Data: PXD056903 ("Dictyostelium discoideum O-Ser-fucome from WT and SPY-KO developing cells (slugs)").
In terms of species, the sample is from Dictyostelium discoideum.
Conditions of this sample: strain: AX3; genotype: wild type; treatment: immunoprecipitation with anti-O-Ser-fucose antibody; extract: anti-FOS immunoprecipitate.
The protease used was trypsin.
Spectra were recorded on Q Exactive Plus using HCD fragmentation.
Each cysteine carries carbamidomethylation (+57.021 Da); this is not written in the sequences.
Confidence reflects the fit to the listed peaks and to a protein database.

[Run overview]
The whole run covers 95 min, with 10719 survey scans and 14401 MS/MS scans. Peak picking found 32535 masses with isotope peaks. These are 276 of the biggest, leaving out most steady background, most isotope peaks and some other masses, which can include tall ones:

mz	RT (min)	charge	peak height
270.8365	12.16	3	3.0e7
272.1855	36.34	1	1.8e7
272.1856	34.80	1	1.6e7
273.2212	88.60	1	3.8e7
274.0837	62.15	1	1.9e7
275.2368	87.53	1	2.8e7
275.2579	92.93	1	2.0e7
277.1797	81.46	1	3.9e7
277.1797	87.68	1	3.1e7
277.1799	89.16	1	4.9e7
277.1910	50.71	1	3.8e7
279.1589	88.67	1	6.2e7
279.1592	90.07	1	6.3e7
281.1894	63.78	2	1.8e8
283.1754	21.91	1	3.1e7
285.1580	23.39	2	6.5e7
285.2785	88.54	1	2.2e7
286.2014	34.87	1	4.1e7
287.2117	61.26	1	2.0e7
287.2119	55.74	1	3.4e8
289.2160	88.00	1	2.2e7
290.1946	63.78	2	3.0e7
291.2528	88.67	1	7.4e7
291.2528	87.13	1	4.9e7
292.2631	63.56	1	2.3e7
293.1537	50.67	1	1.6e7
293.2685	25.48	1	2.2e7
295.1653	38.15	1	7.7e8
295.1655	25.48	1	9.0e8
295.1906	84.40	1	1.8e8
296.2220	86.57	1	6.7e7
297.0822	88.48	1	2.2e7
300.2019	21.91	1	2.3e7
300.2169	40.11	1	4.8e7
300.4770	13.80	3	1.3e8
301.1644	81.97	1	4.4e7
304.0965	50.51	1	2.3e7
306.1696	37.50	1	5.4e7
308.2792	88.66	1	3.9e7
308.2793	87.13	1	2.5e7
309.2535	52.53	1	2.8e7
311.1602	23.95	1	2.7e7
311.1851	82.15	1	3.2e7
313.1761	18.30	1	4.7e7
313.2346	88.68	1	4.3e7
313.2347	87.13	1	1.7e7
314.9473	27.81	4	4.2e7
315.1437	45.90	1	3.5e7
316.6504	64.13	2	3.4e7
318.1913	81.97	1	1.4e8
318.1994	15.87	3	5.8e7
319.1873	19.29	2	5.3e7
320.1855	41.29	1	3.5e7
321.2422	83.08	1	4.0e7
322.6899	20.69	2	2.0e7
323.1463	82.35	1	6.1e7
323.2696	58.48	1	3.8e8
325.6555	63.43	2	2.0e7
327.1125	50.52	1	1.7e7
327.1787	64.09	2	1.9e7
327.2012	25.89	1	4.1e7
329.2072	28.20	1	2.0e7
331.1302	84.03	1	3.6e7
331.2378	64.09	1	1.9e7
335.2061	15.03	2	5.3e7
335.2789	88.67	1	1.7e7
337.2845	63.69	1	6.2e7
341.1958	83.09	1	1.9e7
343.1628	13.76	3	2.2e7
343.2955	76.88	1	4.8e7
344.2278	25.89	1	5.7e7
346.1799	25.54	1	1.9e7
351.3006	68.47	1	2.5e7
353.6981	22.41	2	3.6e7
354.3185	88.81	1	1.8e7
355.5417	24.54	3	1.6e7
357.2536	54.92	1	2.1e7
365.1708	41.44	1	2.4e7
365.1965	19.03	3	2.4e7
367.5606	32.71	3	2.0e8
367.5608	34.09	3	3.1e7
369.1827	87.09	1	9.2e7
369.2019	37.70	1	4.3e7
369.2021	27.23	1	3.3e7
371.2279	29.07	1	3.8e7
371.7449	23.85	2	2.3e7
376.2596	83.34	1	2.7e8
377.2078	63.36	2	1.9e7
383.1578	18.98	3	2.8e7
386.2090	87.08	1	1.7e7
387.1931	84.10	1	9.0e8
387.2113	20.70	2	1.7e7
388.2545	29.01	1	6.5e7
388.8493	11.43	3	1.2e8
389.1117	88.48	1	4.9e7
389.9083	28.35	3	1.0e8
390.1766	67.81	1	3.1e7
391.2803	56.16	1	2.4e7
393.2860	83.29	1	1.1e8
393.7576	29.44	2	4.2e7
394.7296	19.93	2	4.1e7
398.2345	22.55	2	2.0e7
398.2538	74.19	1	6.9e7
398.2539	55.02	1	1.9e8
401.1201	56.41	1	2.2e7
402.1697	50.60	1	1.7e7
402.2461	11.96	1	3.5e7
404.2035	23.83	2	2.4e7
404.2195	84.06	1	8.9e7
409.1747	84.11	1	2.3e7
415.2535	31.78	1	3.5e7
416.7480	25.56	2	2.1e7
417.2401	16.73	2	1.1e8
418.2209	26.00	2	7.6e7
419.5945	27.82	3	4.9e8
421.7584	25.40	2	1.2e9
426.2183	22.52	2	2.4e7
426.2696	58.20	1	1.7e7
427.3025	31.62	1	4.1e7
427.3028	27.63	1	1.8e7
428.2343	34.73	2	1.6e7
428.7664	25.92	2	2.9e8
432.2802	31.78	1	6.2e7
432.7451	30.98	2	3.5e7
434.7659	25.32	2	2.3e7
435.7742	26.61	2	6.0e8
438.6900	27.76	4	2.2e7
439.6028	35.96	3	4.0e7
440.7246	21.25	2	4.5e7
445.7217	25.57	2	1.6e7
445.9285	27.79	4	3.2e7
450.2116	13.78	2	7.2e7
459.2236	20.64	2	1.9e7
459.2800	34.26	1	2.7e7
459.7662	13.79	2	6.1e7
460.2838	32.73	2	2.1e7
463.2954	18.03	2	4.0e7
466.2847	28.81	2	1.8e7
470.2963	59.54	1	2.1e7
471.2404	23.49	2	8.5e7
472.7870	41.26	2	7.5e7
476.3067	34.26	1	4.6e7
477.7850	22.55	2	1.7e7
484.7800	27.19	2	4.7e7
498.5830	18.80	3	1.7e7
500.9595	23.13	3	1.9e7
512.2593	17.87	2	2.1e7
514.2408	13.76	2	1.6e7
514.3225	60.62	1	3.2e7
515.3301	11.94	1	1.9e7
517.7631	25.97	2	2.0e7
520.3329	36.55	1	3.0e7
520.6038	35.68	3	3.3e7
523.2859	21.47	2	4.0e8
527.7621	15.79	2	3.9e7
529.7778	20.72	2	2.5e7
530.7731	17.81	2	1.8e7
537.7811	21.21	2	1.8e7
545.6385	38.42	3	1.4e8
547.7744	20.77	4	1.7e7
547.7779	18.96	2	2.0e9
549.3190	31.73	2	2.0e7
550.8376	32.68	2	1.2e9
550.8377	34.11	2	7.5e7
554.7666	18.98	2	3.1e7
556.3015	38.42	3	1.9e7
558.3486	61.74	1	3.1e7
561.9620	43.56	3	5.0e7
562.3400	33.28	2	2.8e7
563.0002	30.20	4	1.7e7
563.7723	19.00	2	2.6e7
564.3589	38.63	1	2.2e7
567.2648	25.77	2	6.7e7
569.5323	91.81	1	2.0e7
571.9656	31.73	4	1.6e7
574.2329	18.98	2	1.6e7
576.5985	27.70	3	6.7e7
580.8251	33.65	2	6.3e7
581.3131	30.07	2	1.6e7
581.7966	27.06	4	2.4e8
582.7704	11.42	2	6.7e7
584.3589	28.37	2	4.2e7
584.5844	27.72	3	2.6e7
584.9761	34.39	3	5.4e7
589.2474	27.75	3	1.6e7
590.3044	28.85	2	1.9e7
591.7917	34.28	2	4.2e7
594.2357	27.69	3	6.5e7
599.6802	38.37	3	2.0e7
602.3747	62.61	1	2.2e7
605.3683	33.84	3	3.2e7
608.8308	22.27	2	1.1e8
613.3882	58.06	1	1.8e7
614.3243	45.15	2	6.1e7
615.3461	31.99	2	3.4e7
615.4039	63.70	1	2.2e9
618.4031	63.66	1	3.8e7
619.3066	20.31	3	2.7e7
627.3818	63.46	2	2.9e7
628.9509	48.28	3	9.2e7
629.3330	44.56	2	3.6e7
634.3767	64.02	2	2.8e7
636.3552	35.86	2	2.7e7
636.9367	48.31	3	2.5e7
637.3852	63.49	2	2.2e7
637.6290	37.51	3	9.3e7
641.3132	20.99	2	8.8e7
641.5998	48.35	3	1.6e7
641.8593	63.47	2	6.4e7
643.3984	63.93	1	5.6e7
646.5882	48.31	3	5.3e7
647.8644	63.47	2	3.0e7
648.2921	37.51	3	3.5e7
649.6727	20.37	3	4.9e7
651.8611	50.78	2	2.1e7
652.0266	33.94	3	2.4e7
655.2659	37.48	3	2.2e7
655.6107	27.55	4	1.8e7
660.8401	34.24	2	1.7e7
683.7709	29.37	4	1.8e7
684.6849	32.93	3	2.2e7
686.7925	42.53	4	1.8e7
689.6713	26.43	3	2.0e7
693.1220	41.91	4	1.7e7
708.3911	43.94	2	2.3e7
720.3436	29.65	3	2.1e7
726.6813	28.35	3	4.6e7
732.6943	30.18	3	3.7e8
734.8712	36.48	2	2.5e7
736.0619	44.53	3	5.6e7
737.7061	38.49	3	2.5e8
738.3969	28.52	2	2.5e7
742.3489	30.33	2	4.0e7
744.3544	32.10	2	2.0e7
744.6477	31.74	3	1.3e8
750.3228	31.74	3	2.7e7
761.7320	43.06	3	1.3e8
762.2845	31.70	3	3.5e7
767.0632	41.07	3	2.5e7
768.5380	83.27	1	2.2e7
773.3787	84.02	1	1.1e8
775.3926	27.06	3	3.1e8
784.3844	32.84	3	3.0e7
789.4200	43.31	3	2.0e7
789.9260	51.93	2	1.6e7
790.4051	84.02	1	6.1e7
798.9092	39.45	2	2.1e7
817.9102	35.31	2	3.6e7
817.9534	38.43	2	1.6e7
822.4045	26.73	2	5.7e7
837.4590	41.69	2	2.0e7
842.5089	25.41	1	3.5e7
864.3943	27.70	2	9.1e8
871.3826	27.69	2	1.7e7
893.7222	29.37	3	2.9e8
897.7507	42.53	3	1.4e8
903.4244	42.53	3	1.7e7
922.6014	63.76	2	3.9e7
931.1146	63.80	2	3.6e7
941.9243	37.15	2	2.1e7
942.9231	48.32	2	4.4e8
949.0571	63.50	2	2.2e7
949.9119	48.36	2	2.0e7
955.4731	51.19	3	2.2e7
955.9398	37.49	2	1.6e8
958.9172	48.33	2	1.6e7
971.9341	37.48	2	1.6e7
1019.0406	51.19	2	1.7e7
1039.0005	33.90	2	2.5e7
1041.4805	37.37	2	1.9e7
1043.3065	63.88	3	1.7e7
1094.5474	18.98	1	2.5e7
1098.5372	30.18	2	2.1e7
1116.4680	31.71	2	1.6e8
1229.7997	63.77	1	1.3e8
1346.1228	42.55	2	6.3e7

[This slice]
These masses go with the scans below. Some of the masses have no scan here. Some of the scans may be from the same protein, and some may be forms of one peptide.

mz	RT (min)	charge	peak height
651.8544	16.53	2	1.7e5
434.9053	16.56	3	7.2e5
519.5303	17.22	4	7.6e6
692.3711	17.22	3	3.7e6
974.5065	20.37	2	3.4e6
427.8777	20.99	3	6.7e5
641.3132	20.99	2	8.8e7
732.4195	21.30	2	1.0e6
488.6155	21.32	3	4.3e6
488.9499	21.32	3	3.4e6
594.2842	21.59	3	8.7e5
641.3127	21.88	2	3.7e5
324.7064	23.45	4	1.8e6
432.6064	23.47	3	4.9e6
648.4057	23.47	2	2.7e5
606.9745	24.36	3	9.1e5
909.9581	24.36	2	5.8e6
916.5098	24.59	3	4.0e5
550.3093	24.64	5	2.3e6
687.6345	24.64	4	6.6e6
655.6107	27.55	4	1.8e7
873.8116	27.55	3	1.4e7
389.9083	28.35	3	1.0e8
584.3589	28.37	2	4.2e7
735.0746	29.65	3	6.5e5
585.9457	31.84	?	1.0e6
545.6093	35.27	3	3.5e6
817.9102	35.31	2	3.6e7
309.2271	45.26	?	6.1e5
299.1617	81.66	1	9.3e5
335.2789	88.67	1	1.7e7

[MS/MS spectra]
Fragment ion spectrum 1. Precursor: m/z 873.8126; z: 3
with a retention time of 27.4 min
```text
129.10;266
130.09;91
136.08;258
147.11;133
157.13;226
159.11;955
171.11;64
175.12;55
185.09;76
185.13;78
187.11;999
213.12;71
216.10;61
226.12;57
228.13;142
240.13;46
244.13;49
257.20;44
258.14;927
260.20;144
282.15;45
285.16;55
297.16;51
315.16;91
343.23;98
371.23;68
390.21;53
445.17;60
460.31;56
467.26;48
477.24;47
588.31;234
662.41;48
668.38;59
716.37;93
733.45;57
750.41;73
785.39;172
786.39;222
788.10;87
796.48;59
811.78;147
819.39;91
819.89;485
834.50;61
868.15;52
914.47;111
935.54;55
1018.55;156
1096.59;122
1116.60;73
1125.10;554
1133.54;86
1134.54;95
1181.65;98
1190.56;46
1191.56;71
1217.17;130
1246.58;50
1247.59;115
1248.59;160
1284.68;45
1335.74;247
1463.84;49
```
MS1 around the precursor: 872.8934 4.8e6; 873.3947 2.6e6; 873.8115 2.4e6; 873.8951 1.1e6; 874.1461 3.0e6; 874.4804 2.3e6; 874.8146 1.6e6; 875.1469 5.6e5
Peak assignments:
129.10 y1-H2O+
130.09 y1-NH3+
147.11 y1+
157.13 int. AI-CO
159.11 a2+
171.11 int. VA
185.13 int. AI
187.11 b2+
216.10 int. TN
228.13 int. IGG
240.13 b3-H2O+
244.13 int. DK
257.20 int. KK
258.14 b3+
260.20 y2+
297.16 int. VTN-H2O
315.16 int. VTN
343.23 a4+
371.23 b4+
445.17 int. TNND
460.31 y4+
467.26 b6-H2O+
662.41 y6+
668.38 y13++
733.45 y7+
788.10 y23+++
796.48 y15++
811.78 y24+++
834.50 y8+
935.54 y9+
1018.55 y19++
1096.59 y21++
1116.60 y22-NH3++
1125.10 y22++
1181.65 y23++
1217.17 y24++
1335.74 y13+
1463.84 y14+
Rank 1: SVAIGGVTNNDKKPTTTTTATTSILK (0.99)

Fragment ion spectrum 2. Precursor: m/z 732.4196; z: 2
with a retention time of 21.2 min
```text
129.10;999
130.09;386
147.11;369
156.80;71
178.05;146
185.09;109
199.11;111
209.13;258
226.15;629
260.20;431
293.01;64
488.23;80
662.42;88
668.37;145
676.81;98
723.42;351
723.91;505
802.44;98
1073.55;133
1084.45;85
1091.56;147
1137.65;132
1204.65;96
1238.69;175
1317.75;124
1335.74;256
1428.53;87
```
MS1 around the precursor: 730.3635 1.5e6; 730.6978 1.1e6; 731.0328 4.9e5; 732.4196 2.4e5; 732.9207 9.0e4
Against scan 1, this peptide measures about 1155.59 Da lighter. Recurring here: that scan's y1+, y2+, y6+, y13+ and y13++.
Peak assignments:
129.10 y1-H2O+
130.09 y1-NH3+
147.11 y1+
199.11 int. PT
209.13 b2-NH3+
226.15 b2+
260.20 y2+
662.42 y6+
668.37 y13++
723.42 precursor-H2O++
723.91 precursor-NH3++
802.44 b8+
1073.55 b11-H2O+
1091.56 b11+
1137.65 y11+
1204.65 b12+
1238.69 y12+
1317.75 b13+
1335.74 y13+
Rank 1: KPTTTTTATTSILK (0.99)

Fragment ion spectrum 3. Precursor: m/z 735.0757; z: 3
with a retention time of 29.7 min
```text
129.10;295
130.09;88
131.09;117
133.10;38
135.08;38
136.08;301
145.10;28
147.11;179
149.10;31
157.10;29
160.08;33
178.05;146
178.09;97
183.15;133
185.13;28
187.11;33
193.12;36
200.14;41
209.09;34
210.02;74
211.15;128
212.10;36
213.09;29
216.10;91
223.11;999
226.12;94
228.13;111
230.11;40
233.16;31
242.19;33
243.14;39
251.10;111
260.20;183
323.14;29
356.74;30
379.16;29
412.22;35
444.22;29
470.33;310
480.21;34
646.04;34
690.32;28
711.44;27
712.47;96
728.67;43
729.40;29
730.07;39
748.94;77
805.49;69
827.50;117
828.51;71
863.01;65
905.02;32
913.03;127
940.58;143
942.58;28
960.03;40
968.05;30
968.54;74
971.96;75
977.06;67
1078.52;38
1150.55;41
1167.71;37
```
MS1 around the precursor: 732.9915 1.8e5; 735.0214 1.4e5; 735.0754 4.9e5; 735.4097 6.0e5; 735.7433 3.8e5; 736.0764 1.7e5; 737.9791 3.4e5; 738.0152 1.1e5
Peak assignments:
129.10 y1-H2O+
130.09 y1-NH3+
136.08 Y immonium
147.11 y1+
183.15 int. PI-CO
200.14 int. NI-CO
211.15 int. PI
212.10 int. QT-H2O
216.10 int. TN
223.11 a2+
228.13 int. NI
230.11 int. QT
242.19 y2-H2O+
243.14 int. NK
251.10 b2+
260.20 y2+
356.74 y6++
379.16 b3+
444.22 int. SNKN
470.33 y4+
480.21 b4+
712.47 y6+
729.40 precursor-NH3+++
748.94 y13++
805.49 y14++
827.50 y7+
913.03 y16++
940.58 y8+
968.05 y17-H2O++
968.54 y17-NH3++
977.06 y17++
1150.55 b10+
1167.71 y10+
Rank 1: SYQTNISNKNILDNKPILK (0.99)

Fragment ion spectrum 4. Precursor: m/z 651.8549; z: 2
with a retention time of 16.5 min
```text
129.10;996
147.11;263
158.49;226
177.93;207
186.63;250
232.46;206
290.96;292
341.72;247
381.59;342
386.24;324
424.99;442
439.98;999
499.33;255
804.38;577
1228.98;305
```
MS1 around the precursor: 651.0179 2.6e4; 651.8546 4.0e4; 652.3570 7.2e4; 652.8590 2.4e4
Peak assignments:
129.10 y1-H2O+
147.11 y1+
386.24 b4+
499.33 b5+
804.38 y8+
Rank 1: KSVAIGGVTNNDK (0.90)

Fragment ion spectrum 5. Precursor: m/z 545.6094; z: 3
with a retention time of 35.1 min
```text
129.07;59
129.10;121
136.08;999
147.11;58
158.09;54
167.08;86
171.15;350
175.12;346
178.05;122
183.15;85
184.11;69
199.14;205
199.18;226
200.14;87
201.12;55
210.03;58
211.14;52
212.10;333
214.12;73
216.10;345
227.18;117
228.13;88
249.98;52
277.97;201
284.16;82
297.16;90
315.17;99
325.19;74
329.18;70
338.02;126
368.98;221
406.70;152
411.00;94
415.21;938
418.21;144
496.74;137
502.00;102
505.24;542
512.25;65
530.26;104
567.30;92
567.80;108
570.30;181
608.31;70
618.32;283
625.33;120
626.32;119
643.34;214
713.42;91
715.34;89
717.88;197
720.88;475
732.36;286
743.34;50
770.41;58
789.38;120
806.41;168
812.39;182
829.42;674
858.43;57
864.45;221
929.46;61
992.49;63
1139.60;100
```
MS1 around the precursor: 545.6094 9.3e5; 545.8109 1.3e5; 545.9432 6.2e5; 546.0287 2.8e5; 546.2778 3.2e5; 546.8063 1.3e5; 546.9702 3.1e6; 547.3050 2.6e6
Peak assignments:
136.08 Y immonium
158.09 y1-NH3+
175.12 y1+
184.11 int. PN-CO
200.14 int. NI-CO
201.12 int. SL
212.10 int. PN
216.10 b2+
228.13 int. NI
297.16 int. INS-H2O
315.17 int. INS
325.19 int. PNL
329.18 b3+
406.70 y7-NH3++
415.21 y7++
418.21 y3+
496.74 y8++
505.24 y4+
512.25 b5-H2O+
530.26 b5+
618.32 y5+
625.33 b6-H2O+
626.32 b6-NH3+
643.34 b6+
715.34 y6-NH3+
732.36 y6+
789.38 b7-NH3+
806.41 b7+
812.39 y7-NH3+
829.42 y7+
992.49 y8+
Rank 1: TNINSLYPNLSQDR (0.99)

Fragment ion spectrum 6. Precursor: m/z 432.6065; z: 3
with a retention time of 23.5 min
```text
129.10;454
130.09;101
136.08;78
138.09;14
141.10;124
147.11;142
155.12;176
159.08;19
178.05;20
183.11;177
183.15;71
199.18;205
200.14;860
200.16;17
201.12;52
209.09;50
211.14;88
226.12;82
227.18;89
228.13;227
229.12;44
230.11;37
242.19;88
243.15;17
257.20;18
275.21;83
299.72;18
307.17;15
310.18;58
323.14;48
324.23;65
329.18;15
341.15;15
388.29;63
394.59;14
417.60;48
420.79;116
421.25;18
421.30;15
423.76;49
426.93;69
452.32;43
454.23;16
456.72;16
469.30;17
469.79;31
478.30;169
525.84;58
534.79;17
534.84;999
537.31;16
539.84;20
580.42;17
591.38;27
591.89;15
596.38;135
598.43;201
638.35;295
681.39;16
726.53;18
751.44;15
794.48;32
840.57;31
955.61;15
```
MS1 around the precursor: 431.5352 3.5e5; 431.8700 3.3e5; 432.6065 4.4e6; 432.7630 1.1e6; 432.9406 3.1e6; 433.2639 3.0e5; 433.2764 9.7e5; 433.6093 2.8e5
Peak assignments:
129.10 y1-H2O+
130.09 y1-NH3+
147.11 y1+
183.15 int. PI-CO
199.18 int. IL-CO
200.14 a2+
201.12 int. LD-CO
211.14 int. PI
227.18 int. IL
228.13 b2+
229.12 int. LD
242.19 int. LK
243.15 int. NK
257.20 y2-H2O+
275.21 y2+
299.72 y5++
324.23 int. PIL
388.29 y3+
394.59 y10+++
420.79 y7++
426.93 precursor-NH3+++
452.32 int. KPIL
469.30 y8-H2O++
469.79 y8-NH3++
478.30 y8++
525.84 y9-H2O++
534.84 y9++
591.38 y10++
598.43 y5+
726.53 y6+
840.57 y7+
Rank 1: NILDNKPILKK (0.99)

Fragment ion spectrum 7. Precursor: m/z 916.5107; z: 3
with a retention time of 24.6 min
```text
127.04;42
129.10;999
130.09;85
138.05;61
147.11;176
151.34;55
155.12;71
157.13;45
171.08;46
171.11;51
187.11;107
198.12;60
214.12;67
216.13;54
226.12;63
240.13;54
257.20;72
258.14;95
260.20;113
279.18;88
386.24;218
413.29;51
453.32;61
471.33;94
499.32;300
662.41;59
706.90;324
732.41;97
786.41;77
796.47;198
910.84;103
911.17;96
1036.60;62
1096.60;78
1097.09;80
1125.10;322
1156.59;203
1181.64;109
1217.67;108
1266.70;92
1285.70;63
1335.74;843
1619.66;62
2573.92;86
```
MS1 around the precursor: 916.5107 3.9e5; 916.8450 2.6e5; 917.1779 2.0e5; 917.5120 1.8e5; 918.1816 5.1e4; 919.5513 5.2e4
Against scan 1, the neutral mass is about 128.09 Da heavier. The peaks in common include that scan's y1+, y2+, y6+, y13+, y15++, y21++, y22++ and y23++. Shifted by that mass, divided by the ion's charge: scan 1's b3+ to 386.24 (b4+ here), b4+ to 499.32 (b5+ here), y13++ to 732.41 (y14++ here).
Peak assignments:
129.10 y1-H2O+
130.09 y1-NH3+
147.11 y1+
171.11 int. VA
187.11 int. SV
198.12 b2-H2O+
214.12 int. GGV
216.13 b2+
240.13 int. SVA-H2O
257.20 int. KK
258.14 int. SVA
260.20 y2+
386.24 b4+
471.33 a5+
499.32 b5+
662.41 y6+
706.90 b14++
732.41 y14++
796.47 y15++
910.84 precursor-NH3+++
1036.60 y10+
1096.60 y21++
1125.10 y22++
1156.59 b12+
1181.64 y23++
1266.70 y25++
1335.74 y13+
Rank 1: KSVAIGGVTNNDKKPTTTTTATTSILK (0.90)

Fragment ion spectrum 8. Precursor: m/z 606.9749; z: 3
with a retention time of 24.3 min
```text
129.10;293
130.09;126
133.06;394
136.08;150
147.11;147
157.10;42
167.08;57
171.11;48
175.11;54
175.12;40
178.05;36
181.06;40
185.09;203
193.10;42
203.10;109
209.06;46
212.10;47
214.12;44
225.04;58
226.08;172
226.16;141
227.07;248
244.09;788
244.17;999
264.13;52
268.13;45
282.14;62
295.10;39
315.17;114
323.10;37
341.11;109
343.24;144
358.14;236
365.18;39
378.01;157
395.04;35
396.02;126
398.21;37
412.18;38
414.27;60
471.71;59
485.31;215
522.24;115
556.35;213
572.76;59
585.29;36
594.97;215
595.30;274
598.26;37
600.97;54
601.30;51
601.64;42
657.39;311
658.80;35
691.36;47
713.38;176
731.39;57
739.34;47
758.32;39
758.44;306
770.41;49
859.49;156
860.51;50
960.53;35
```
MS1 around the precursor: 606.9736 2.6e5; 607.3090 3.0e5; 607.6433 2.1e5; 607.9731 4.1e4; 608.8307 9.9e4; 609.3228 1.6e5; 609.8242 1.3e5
Peak assignments:
129.10 y1-H2O+
130.09 y1-NH3+
147.11 y1+
171.11 int. AV
175.11 int. TT-CO
185.09 int. TT-H2O
203.10 int. TT
212.10 int. NP
214.12 int. AAA
226.08 b2-H2O+
226.16 y2-H2O+
227.07 b2-NH3+
244.09 b2+
244.17 y2+
315.17 int. TAAA
341.11 b3-NH3+
343.24 y3+
358.14 b3+
414.27 y4+
485.31 y5+
556.35 y6+
600.97 precursor-H2O+++
601.30 precursor-NH3+++
657.39 y7+
731.39 y15++
758.44 y8+
859.49 y9+
960.53 y10+
Rank 1: DQNPTTTTTTTTAAAVPK (0.99)

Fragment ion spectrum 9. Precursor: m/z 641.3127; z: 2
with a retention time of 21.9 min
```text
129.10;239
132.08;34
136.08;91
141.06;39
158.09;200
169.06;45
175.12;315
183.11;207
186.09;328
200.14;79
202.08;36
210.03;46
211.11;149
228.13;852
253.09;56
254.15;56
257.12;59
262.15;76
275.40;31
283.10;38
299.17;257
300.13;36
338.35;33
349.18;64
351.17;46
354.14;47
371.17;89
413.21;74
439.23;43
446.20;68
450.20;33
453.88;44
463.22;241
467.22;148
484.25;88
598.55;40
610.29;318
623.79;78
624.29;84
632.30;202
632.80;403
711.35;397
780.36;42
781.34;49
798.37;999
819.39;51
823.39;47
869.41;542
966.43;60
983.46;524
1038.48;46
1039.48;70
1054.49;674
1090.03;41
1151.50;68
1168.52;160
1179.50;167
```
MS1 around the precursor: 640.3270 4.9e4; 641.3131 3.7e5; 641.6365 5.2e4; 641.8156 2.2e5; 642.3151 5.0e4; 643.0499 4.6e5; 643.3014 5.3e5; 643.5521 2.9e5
Peak assignments:
158.09 y1-NH3+
175.12 y1+
186.09 int. NA
200.14 a2+
202.08 int. NS
211.11 b2-NH3+
228.13 b2+
257.12 int. ANA
262.15 y2+
299.17 b3+
300.13 int. NAN
349.18 y3+
371.17 int. NANA
413.21 b4+
446.20 y4-NH3+
463.22 y4+
467.22 b5-NH3+
484.25 b5+
610.29 y5+
632.30 precursor-H2O++
632.80 precursor-NH3++
711.35 y6+
780.36 y7-H2O+
781.34 y7-NH3+
798.37 y7+
819.39 b8+
869.41 y8+
966.43 y9-NH3+
983.46 y9+
1054.49 y10+
1151.50 y11-NH3+
Rank 1: INANASTFNSSR (0.99)

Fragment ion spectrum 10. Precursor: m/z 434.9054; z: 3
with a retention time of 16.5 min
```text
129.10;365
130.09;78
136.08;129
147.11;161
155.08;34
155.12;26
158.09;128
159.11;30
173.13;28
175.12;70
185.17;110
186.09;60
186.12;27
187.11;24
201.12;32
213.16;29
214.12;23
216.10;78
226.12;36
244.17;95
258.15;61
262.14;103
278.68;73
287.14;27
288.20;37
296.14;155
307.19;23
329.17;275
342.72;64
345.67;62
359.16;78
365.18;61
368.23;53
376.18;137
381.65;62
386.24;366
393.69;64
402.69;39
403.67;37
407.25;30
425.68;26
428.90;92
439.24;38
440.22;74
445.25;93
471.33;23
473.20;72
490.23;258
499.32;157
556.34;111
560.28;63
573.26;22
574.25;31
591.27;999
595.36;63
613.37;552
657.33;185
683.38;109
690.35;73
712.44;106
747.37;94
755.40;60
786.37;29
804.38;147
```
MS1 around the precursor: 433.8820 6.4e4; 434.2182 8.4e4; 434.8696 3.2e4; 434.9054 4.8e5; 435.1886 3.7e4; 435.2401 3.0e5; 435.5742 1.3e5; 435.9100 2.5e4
The same neutral mass as scan 4, at another charge and at about the same time. Recurring here: that scan's b4+, b5+, y1+ and y8+.
Peak assignments:
129.10 y1-H2O+
130.09 y1-NH3+
147.11 y1+
159.11 int. SV-CO
173.13 int. VT-CO
187.11 int. SV
201.12 int. VT
214.12 int. GGV
216.10 int. TN
258.15 int. SVA
262.14 y2+
278.68 b6++
287.14 y5-H2O++
296.14 y5++
307.19 b7++
345.67 y6++
359.16 y3-NH3+
365.18 y7-H2O++
368.23 b4-H2O+
376.18 y3+
386.24 b4+
393.69 y8-H2O++
402.69 y8++
407.25 b9++
428.90 precursor-H2O+++
471.33 a5+
473.20 y4-NH3+
490.23 y4+
499.32 b5+
556.34 b6+
573.26 y5-H2O+
574.25 y5-NH3+
591.27 y5+
595.36 b7-H2O+
613.37 b7+
690.35 y6+
712.44 b8+
747.37 y7+
786.37 y8-H2O+
804.38 y8+
Rank 1: KSVAIGGVTNNDK (0.99)

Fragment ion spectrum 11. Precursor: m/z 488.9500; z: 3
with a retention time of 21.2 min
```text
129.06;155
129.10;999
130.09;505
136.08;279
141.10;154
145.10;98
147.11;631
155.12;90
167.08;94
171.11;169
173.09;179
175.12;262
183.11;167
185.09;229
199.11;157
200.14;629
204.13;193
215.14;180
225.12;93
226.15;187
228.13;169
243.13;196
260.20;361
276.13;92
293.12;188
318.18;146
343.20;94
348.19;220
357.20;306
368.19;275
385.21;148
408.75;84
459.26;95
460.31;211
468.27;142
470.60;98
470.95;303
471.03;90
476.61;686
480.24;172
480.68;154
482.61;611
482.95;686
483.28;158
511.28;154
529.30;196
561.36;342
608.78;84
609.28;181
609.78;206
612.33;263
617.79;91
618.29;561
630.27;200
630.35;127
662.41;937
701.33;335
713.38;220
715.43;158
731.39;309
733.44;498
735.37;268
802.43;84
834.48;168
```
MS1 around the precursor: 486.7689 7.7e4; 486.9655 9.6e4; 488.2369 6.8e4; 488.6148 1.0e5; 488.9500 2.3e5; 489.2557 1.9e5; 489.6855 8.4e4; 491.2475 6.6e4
Peak assignments:
129.10 y1-H2O+
130.09 y1-NH3+
147.11 y1+
226.15 b2+
260.20 y2+
357.20 b7-H2O++
408.75 y8-H2O++
459.26 y9-H2O++
460.31 y4+
468.27 y9++
482.61 precursor-H2O+++
482.95 precursor-H2O+++ iso1
511.28 b5-H2O+
529.30 b5+
561.36 y5+
612.33 b6-H2O+
630.35 b6+
662.41 y6+
713.38 b7-H2O+
715.43 y7-H2O+
731.39 b7+
733.44 y7+
802.43 b8+
834.48 y8+
Rank 1: KPTTTTTATTSILK picked at isotope +1 (0.99)

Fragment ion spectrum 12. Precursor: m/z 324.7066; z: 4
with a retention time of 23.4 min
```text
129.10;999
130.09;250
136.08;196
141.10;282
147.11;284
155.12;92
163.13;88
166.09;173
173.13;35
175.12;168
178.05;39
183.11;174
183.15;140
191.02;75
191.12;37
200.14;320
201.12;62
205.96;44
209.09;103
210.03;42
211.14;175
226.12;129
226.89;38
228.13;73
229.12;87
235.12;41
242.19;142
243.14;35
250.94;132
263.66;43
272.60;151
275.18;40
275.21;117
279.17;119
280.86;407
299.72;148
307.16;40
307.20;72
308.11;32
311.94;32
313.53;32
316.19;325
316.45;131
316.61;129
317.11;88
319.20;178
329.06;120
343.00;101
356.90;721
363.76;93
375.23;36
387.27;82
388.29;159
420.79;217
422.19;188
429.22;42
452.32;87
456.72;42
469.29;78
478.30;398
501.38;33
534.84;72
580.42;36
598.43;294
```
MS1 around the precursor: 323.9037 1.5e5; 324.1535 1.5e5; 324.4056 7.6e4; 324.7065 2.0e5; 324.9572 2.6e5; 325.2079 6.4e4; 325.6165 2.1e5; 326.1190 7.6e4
Same neutral mass as scan 6, in a different charge state and at about the same time. The peaks in common include that scan's y1+, y2+, y3+, y5+, y5++, y7++, y8++ and y9++.
Peak assignments:
129.10 y1-H2O+
130.09 y1-NH3+
147.11 y1+
183.15 int. PI-CO
200.14 a2+
201.12 int. LD-CO
211.14 int. PI
228.13 b2+
229.12 int. LD
242.19 int. LK
243.14 int. NK
275.21 y2+
280.86 y7+++
299.72 y5++
319.20 y8+++
356.90 y9+++
363.76 y6++
388.29 y3+
420.79 y7++
452.32 int. KPIL
469.29 y8-H2O++
478.30 y8++
501.38 y4+
534.84 y9++
598.43 y5+
Rank 1: NILDNKPILKK (0.99)

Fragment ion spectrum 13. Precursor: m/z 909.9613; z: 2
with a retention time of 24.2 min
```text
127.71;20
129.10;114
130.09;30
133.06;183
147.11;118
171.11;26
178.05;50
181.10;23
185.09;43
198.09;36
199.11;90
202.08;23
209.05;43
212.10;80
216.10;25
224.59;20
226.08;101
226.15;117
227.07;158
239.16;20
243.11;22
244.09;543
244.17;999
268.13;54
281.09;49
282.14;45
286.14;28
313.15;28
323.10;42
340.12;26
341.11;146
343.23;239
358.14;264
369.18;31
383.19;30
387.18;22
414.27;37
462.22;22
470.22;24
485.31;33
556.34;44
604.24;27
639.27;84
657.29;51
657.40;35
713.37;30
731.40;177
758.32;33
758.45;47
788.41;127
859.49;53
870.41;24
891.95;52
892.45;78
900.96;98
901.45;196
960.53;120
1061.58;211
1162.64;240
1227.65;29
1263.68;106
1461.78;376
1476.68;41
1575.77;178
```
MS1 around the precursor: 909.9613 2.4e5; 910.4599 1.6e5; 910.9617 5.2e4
The same neutral mass as scan 8, in a different charge state and at about the same time. The peaks in common include scan 8's y4+, y5+, y6+, y7+, y8+, y9+, y10+ and y15++.
Peak assignments:
129.10 y1-H2O+
130.09 y1-NH3+
147.11 y1+
171.11 int. AV
181.10 int. PT-H2O
199.11 int. PT
212.10 int. NP
216.10 a2+
226.08 b2-H2O+
226.15 y2-H2O+
227.07 b2-NH3+
243.11 int. QN
244.09 b2+
244.17 y2+
313.15 int. NPT
340.12 b3-H2O+
341.11 b3-NH3+
343.23 y3+
358.14 b3+
414.27 y4+
485.31 y5+
556.34 y6+
639.27 b6-H2O+
657.29 b6+
657.40 y7+
731.40 y15++
758.32 b7+
758.45 y8+
788.41 y16++
859.49 y9+
900.96 precursor-H2O++
901.45 precursor-NH3++
960.53 y10+
1061.58 y11+
1162.64 y12+
1263.68 y13+
1461.78 y15+
1476.68 b15+
1575.77 b16+
Rank 1: DQNPTTTTTTTTAAAVPK (0.99)

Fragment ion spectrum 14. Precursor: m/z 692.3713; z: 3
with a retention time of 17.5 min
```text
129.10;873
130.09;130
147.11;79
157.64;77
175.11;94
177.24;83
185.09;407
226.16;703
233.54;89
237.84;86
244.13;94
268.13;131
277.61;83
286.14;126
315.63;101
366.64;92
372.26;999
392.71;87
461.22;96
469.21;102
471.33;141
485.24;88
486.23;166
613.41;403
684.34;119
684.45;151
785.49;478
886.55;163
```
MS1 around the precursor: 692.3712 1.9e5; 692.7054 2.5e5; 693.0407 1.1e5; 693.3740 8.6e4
Peak assignments:
129.10 y1-H2O+
130.09 y1-NH3+
147.11 y1+
226.16 int. PK
244.13 b2+
372.26 y3+
469.21 b4-NH3+
471.33 y4+
485.24 b9-H2O++
486.23 b4+
613.41 y6+
684.34 b6+
684.45 y7+
785.49 y8+
886.55 y9+
Rank 1: KDQNPTTTTTTTTAAAVPKK (0.99)

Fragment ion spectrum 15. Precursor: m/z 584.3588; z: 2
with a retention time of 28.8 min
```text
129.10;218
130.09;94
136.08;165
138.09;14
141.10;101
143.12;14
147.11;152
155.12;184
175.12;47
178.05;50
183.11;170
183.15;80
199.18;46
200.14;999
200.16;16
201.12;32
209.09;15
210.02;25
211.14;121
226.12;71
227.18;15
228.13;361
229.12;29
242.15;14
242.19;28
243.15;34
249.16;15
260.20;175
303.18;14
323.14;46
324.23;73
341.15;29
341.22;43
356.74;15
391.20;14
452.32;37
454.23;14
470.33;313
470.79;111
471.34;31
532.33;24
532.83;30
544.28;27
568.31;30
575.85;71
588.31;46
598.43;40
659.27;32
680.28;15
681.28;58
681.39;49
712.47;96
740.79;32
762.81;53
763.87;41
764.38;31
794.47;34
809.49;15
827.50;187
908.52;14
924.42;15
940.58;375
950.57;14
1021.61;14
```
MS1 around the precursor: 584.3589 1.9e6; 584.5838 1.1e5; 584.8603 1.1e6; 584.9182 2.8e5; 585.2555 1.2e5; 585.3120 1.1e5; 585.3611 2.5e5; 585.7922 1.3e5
Compared with scan 12, the neutral mass is about 128.09 Da lighter. Shared peaks include that scan's b2+ and y1+. Moved by the same mass, divided by the ion's charge: that scan's y3+ to 260.20 (y2+ here), y5+ to 470.33 (y4+ here), y7++ to 356.74 (y6++ here), y9++ to 470.79 (y8++ here).
Peak assignments:
129.10 y1-H2O+
130.09 y1-NH3+
147.11 y1+
183.15 int. PI-CO
199.18 int. IL-CO
200.14 a2+
201.12 int. LD-CO
211.14 int. PI
227.18 int. IL
228.13 b2+
229.12 int. LD
242.19 y2-H2O+
243.15 int. NK
260.20 y2+
324.23 int. PIL
341.22 b3+
356.74 y6++
452.32 y4-H2O+
470.33 y4+
470.79 y8++
575.85 precursor-NH3++
598.43 y5+
712.47 y6+
809.49 y7-H2O+
827.50 y7+
908.52 b8+
940.58 y8+
1021.61 b9+
Rank 1: NILDNKPILK (0.99)

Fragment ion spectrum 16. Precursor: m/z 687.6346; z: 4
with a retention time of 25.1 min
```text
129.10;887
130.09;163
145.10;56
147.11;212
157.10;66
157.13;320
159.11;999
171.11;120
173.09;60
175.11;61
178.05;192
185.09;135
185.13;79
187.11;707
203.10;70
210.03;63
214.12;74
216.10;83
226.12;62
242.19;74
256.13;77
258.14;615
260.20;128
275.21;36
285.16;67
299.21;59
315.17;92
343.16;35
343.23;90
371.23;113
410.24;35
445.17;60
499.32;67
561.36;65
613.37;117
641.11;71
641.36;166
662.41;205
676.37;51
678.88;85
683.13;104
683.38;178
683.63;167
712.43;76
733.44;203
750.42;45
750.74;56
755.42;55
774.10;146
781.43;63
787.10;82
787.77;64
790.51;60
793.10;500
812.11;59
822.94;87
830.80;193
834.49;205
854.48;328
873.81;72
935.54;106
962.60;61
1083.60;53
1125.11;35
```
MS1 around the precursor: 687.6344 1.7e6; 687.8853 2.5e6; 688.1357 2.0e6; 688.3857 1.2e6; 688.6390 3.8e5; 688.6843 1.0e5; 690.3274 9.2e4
Same neutral mass and time as scan 7, whose b5+, y2+, y6+ and y22++ are here too. So it is probably the same peptide, although on its own this scan gives no match.
Peak assignments: no assignments
Rank 1: unassigned

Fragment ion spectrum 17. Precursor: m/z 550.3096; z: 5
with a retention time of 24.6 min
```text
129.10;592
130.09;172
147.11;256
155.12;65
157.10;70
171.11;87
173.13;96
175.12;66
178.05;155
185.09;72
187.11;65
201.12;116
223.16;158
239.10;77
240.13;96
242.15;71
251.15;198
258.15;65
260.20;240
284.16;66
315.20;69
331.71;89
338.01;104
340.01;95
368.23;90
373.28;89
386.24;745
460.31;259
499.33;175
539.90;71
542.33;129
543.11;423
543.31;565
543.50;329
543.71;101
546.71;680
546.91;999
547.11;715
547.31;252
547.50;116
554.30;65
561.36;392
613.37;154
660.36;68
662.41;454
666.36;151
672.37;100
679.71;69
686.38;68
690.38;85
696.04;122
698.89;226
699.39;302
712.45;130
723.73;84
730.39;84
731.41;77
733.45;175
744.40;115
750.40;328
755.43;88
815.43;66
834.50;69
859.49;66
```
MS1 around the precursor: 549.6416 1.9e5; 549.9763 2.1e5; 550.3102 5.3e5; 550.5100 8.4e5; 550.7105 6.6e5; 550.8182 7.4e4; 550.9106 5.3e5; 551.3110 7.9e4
The same neutral mass as scan 7, in a different charge state and at about the same time. The peaks in common include that scan's b4+, b5+, y1+, y2+ and y6+.
Peak assignments:
129.10 y1-H2O+
130.09 y1-NH3+
147.11 y1+
157.10 int. GV
171.11 int. VA
173.13 int. VT-CO
187.11 int. SV
201.12 int. VT
240.13 int. SVA-H2O
242.15 int. AIG
258.15 int. SVA
260.20 y2+
315.20 b3+
331.71 y6++
368.23 b4-H2O+
373.28 y3+
386.24 b4+
460.31 y4+
499.33 b5+
546.71 precursor-H2O^5
546.91 precursor-NH3^5
547.11 precursor-NH3^5 iso1
547.31 precursor-NH3^5 iso2
561.36 y5+
613.37 b7+
662.41 y6+
672.37 b20+++
696.04 b21+++
712.45 b8+
731.41 y21+++
733.45 y7+
750.40 y22+++
755.43 b15++
834.50 y8+
Rank 1: KSVAIGGVTNNDKKPTTTTTATTSILK (0.99)

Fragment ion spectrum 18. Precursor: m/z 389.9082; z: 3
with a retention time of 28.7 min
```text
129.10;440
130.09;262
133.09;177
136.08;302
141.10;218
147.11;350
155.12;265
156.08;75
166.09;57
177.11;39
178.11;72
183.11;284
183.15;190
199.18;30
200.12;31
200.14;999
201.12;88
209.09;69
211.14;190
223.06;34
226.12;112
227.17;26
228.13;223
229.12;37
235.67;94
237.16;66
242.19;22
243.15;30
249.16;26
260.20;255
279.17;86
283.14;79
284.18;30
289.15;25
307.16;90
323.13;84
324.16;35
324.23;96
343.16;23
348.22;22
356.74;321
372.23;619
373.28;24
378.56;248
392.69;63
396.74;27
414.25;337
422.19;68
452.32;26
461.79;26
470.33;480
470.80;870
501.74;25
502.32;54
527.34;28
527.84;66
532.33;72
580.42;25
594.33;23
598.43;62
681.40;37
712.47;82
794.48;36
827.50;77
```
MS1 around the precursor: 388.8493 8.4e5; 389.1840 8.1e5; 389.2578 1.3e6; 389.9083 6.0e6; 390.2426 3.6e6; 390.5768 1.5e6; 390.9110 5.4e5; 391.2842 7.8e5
Same neutral mass as scan 15, at another charge and at about the same time. Shared peaks include that scan's y1+, y2+, y4+, y5+, y6+, y6++, y7+ and y8++.
Peak assignments:
129.10 y1-H2O+
130.09 y1-NH3+
147.11 y1+
183.15 int. PI-CO
199.18 int. IL-CO
200.14 a2+
201.12 int. LD-CO
211.14 int. PI
227.17 int. IL
228.13 b2+
229.12 int. LD
235.67 y4++
242.19 y2-H2O+
243.15 int. NK
260.20 y2+
324.23 int. PIL
343.16 int. LDN
348.22 y6-NH3++
356.74 y6++
373.28 y3+
414.25 y7++
452.32 y4-H2O+
461.79 y8-H2O++
470.33 y4+
470.80 y8++
527.34 y9++
598.43 y5+
712.47 y6+
827.50 y7+
Rank 1: NILDNKPILK (0.99)

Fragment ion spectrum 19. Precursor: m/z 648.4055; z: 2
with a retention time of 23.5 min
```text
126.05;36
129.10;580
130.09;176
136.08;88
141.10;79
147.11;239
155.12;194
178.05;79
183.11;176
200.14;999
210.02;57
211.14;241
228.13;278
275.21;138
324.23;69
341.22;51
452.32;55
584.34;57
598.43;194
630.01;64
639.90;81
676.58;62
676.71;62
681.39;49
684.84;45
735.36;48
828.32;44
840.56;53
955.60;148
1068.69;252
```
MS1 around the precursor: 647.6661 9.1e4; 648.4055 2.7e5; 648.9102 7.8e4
Same neutral mass as scan 12, at another charge and at about the same time. The peaks in common include that scan's b2+, y1+, y2+ and y5+.
Peak assignments:
129.10 y1-H2O+
130.09 y1-NH3+
147.11 y1+
200.14 a2+
211.14 int. PI
228.13 b2+
275.21 y2+
324.23 int. PIL
341.22 b3+
452.32 int. KPIL
598.43 y5+
639.90 precursor-NH3++
840.56 y7+
955.60 y8+
1068.69 y9+
Rank 1: NILDNKPILKK (0.99)

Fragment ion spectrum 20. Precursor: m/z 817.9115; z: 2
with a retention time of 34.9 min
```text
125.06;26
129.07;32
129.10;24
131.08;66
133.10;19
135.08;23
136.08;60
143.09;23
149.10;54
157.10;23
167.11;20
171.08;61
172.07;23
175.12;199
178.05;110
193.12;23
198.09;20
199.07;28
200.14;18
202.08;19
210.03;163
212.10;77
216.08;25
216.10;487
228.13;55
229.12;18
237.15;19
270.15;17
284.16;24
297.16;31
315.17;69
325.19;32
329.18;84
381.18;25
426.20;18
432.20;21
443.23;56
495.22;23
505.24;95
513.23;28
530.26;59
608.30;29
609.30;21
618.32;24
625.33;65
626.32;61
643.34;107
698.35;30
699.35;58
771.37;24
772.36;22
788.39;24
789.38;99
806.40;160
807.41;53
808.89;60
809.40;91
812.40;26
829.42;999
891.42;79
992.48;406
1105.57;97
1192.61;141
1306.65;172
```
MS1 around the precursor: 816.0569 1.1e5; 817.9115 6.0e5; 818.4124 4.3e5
Same neutral mass as scan 5, at another charge and at about the same time. Recurring here: that scan's b5+, b6+, b7+, y1+, y4+, y5+, y7+ and y8+.
Peak assignments:
136.08 Y immonium
175.12 y1+
198.09 b2-H2O+
199.07 b2-NH3+
200.14 int. NI-CO
202.08 int. NS
212.10 int. PN
216.10 b2+
228.13 int. NI
297.16 int. INS-H2O
315.17 int. INS
325.19 int. PNL
329.18 b3+
426.20 b4-NH3+
443.23 b4+
505.24 y4+
513.23 b5-NH3+
530.26 b5+
618.32 y5+
625.33 b6-H2O+
626.32 b6-NH3+
643.34 b6+
788.39 b7-H2O+
789.38 b7-NH3+
806.40 b7+
809.40 precursor-NH3++
812.40 y7-NH3+
829.42 y7+
992.48 y8+
1105.57 y9+
1192.61 y10+
1306.65 y11+
Rank 1: TNINSLYPNLSQDR (0.99)

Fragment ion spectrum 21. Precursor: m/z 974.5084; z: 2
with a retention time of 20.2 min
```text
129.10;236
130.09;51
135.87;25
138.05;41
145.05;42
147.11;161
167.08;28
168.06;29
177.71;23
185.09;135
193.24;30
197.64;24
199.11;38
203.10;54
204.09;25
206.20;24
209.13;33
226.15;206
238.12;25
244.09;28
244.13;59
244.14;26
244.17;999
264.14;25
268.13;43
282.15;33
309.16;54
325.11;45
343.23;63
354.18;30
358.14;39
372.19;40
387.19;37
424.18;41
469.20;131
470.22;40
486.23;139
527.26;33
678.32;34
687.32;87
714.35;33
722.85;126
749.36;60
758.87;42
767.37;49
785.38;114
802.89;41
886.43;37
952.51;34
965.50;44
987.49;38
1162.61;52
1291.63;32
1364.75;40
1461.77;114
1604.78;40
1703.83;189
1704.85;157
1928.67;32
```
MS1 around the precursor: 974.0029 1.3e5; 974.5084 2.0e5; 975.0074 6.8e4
Peak assignments:
129.10 y1-H2O+
130.09 y1-NH3+
147.11 y1+
185.09 int. TT-H2O
199.11 int. PT
203.10 int. TT
226.15 y2-H2O+
244.09 int. DQ
244.13 b2+
244.17 y2+
343.23 y3+
354.18 b3-H2O+
358.14 int. DQN
372.19 b3+
469.20 b4-NH3+
486.23 b4+
722.85 b14-H2O++
758.87 b15-NH3++
767.37 b15++
785.38 b7+
802.89 b16++
886.43 b8+
965.50 precursor-NH3++
987.49 b9+
1162.61 y12+
1364.75 y14+
1461.77 y15+
1604.78 b16+
1703.83 b17+
Rank 1: KDQNPTTTTTTTTAAAVPK picked at isotope +1 (0.99)

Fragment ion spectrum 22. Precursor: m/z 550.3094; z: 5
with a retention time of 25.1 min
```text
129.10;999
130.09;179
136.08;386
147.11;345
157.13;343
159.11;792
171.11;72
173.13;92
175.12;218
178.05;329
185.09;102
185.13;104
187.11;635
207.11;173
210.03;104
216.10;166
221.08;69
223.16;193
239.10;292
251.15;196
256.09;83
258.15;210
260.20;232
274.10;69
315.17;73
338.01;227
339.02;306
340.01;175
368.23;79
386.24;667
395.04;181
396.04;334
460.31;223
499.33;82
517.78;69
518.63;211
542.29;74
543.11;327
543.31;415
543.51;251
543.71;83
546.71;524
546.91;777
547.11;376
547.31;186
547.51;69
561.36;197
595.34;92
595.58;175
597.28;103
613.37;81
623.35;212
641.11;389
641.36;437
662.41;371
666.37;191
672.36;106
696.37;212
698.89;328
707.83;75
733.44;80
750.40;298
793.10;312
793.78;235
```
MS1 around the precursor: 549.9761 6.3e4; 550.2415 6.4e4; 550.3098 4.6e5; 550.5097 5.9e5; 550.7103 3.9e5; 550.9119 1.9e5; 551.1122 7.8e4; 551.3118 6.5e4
The same neutral mass as scan 7, at another charge and at about the same time. Shared peaks include that scan's b4+, b5+, y1+, y2+ and y6+.
Peak assignments:
129.10 y1-H2O+
130.09 y1-NH3+
147.11 y1+
258.15 int. SVA
260.20 y2+
315.17 int. VTN
368.23 b4-H2O+
386.24 b4+
460.31 y4+
499.33 b5+
546.71 precursor-H2O^5
546.91 precursor-NH3^5
547.11 precursor-NH3^5 iso1
547.31 precursor-NH3^5 iso2
547.51 precursor-NH3^5 iso3
561.36 y5+
613.37 b7+
662.41 y6+
672.36 b20+++
733.44 y7+
750.40 y22+++
Rank 1: KSVAIGGVTNNDKKPTTTTTATTSILK (0.90)

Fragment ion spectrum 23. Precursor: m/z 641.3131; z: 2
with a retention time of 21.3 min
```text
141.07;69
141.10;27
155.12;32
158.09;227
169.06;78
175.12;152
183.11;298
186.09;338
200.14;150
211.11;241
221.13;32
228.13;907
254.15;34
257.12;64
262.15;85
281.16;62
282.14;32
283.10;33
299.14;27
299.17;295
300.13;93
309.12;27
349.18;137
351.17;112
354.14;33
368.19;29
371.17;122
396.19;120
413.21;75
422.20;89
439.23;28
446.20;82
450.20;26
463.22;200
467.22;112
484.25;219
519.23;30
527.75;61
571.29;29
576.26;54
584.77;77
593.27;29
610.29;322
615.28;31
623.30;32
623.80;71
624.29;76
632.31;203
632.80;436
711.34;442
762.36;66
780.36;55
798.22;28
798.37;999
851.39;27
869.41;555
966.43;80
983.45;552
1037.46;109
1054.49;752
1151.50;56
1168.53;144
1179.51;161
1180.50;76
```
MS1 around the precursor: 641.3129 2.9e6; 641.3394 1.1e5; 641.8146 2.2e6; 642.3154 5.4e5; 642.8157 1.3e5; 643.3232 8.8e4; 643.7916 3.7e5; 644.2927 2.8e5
Same precursor as scan 9. Recurring here: scan 9's y3+, y4+, y5+, y6+, y7+, y8+, y9+ and y10+.
Peak assignments:
158.09 y1-NH3+
175.12 y1+
186.09 int. NA
200.14 a2+
211.11 b2-NH3+
228.13 b2+
257.12 int. ANA
262.15 y2+
281.16 b3-H2O+
282.14 b3-NH3+
299.17 b3+
300.13 int. NAN
349.18 y3+
371.17 int. NANA
396.19 b4-NH3+
413.21 b4+
446.20 y4-NH3+
450.20 int. STFN
463.22 y4+
467.22 b5-NH3+
484.25 b5+
527.75 y10++
571.29 b6+
576.26 y11-NH3++
584.77 y11++
593.27 y5-NH3+
610.29 y5+
632.31 precursor-H2O++
632.80 precursor-NH3++
711.34 y6+
780.36 y7-H2O+
798.37 y7+
851.39 y8-H2O+
869.41 y8+
966.43 y9-NH3+
983.45 y9+
1037.46 y10-NH3+
1054.49 y10+
1151.50 y11-NH3+
1168.53 y11+
Rank 1: INANASTFNSSR (0.99)

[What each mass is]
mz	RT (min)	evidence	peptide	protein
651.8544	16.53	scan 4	KSVAIGGVTNNDK	DDB_G0274915
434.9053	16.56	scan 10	KSVAIGGVTNNDK	DDB_G0274915
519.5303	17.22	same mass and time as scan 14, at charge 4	KDQNPTTTTTTTTAAAVPKK	DDB_G0274915
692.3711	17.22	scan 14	KDQNPTTTTTTTTAAAVPKK	DDB_G0274915
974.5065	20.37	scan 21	KDQNPTTTTTTTTAAAVPK picked at isotope +1	DDB_G0274915
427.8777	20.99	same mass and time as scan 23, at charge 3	INANASTFNSSR	DDB_G0274915
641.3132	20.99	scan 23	INANASTFNSSR	DDB_G0274915
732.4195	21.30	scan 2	KPTTTTTATTSILK	DDB_G0274915
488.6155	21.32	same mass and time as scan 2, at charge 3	KPTTTTTATTSILK	DDB_G0274915
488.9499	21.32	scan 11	KPTTTTTATTSILK picked at isotope +1	DDB_G0274915
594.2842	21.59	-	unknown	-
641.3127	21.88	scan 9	INANASTFNSSR	DDB_G0274915
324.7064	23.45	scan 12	NILDNKPILKK	DDB_G0274915
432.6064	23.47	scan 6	NILDNKPILKK	DDB_G0274915
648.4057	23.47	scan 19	NILDNKPILKK	DDB_G0274915
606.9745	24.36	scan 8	DQNPTTTTTTTTAAAVPK	DDB_G0274915
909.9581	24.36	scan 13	DQNPTTTTTTTTAAAVPK	DDB_G0274915
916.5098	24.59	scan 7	KSVAIGGVTNNDKKPTTTTTATTSILK	DDB_G0274915
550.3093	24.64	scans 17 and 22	KSVAIGGVTNNDKKPTTTTTATTSILK	DDB_G0274915
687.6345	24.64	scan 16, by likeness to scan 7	KSVAIGGVTNNDKKPTTTTTATTSILK	DDB_G0274915
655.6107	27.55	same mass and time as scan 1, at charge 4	SVAIGGVTNNDKKPTTTTTATTSILK	DDB_G0274915
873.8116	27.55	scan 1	SVAIGGVTNNDKKPTTTTTATTSILK	DDB_G0274915
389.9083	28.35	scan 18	NILDNKPILK	DDB_G0274915
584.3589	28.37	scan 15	NILDNKPILK	DDB_G0274915
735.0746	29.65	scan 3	SYQTNISNKNILDNKPILK	DDB_G0274915
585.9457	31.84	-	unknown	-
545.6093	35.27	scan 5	TNINSLYPNLSQDR	DDB_G0274915
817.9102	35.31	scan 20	TNINSLYPNLSQDR	DDB_G0274915
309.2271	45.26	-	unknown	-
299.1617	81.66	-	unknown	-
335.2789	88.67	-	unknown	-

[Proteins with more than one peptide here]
- Scans 1, 2, 3, 4, 5, 6, 7, 8, 9, 10, 11, 12, 13, 14, 15, 17, 18, 19, 20, 21, 22 and 23: 12 peptides of Nuclear pore complex protein DDB_G0274915 (DDB_G0274915, Q555D2). These scans cover residues 179-269 of its 1839 residues.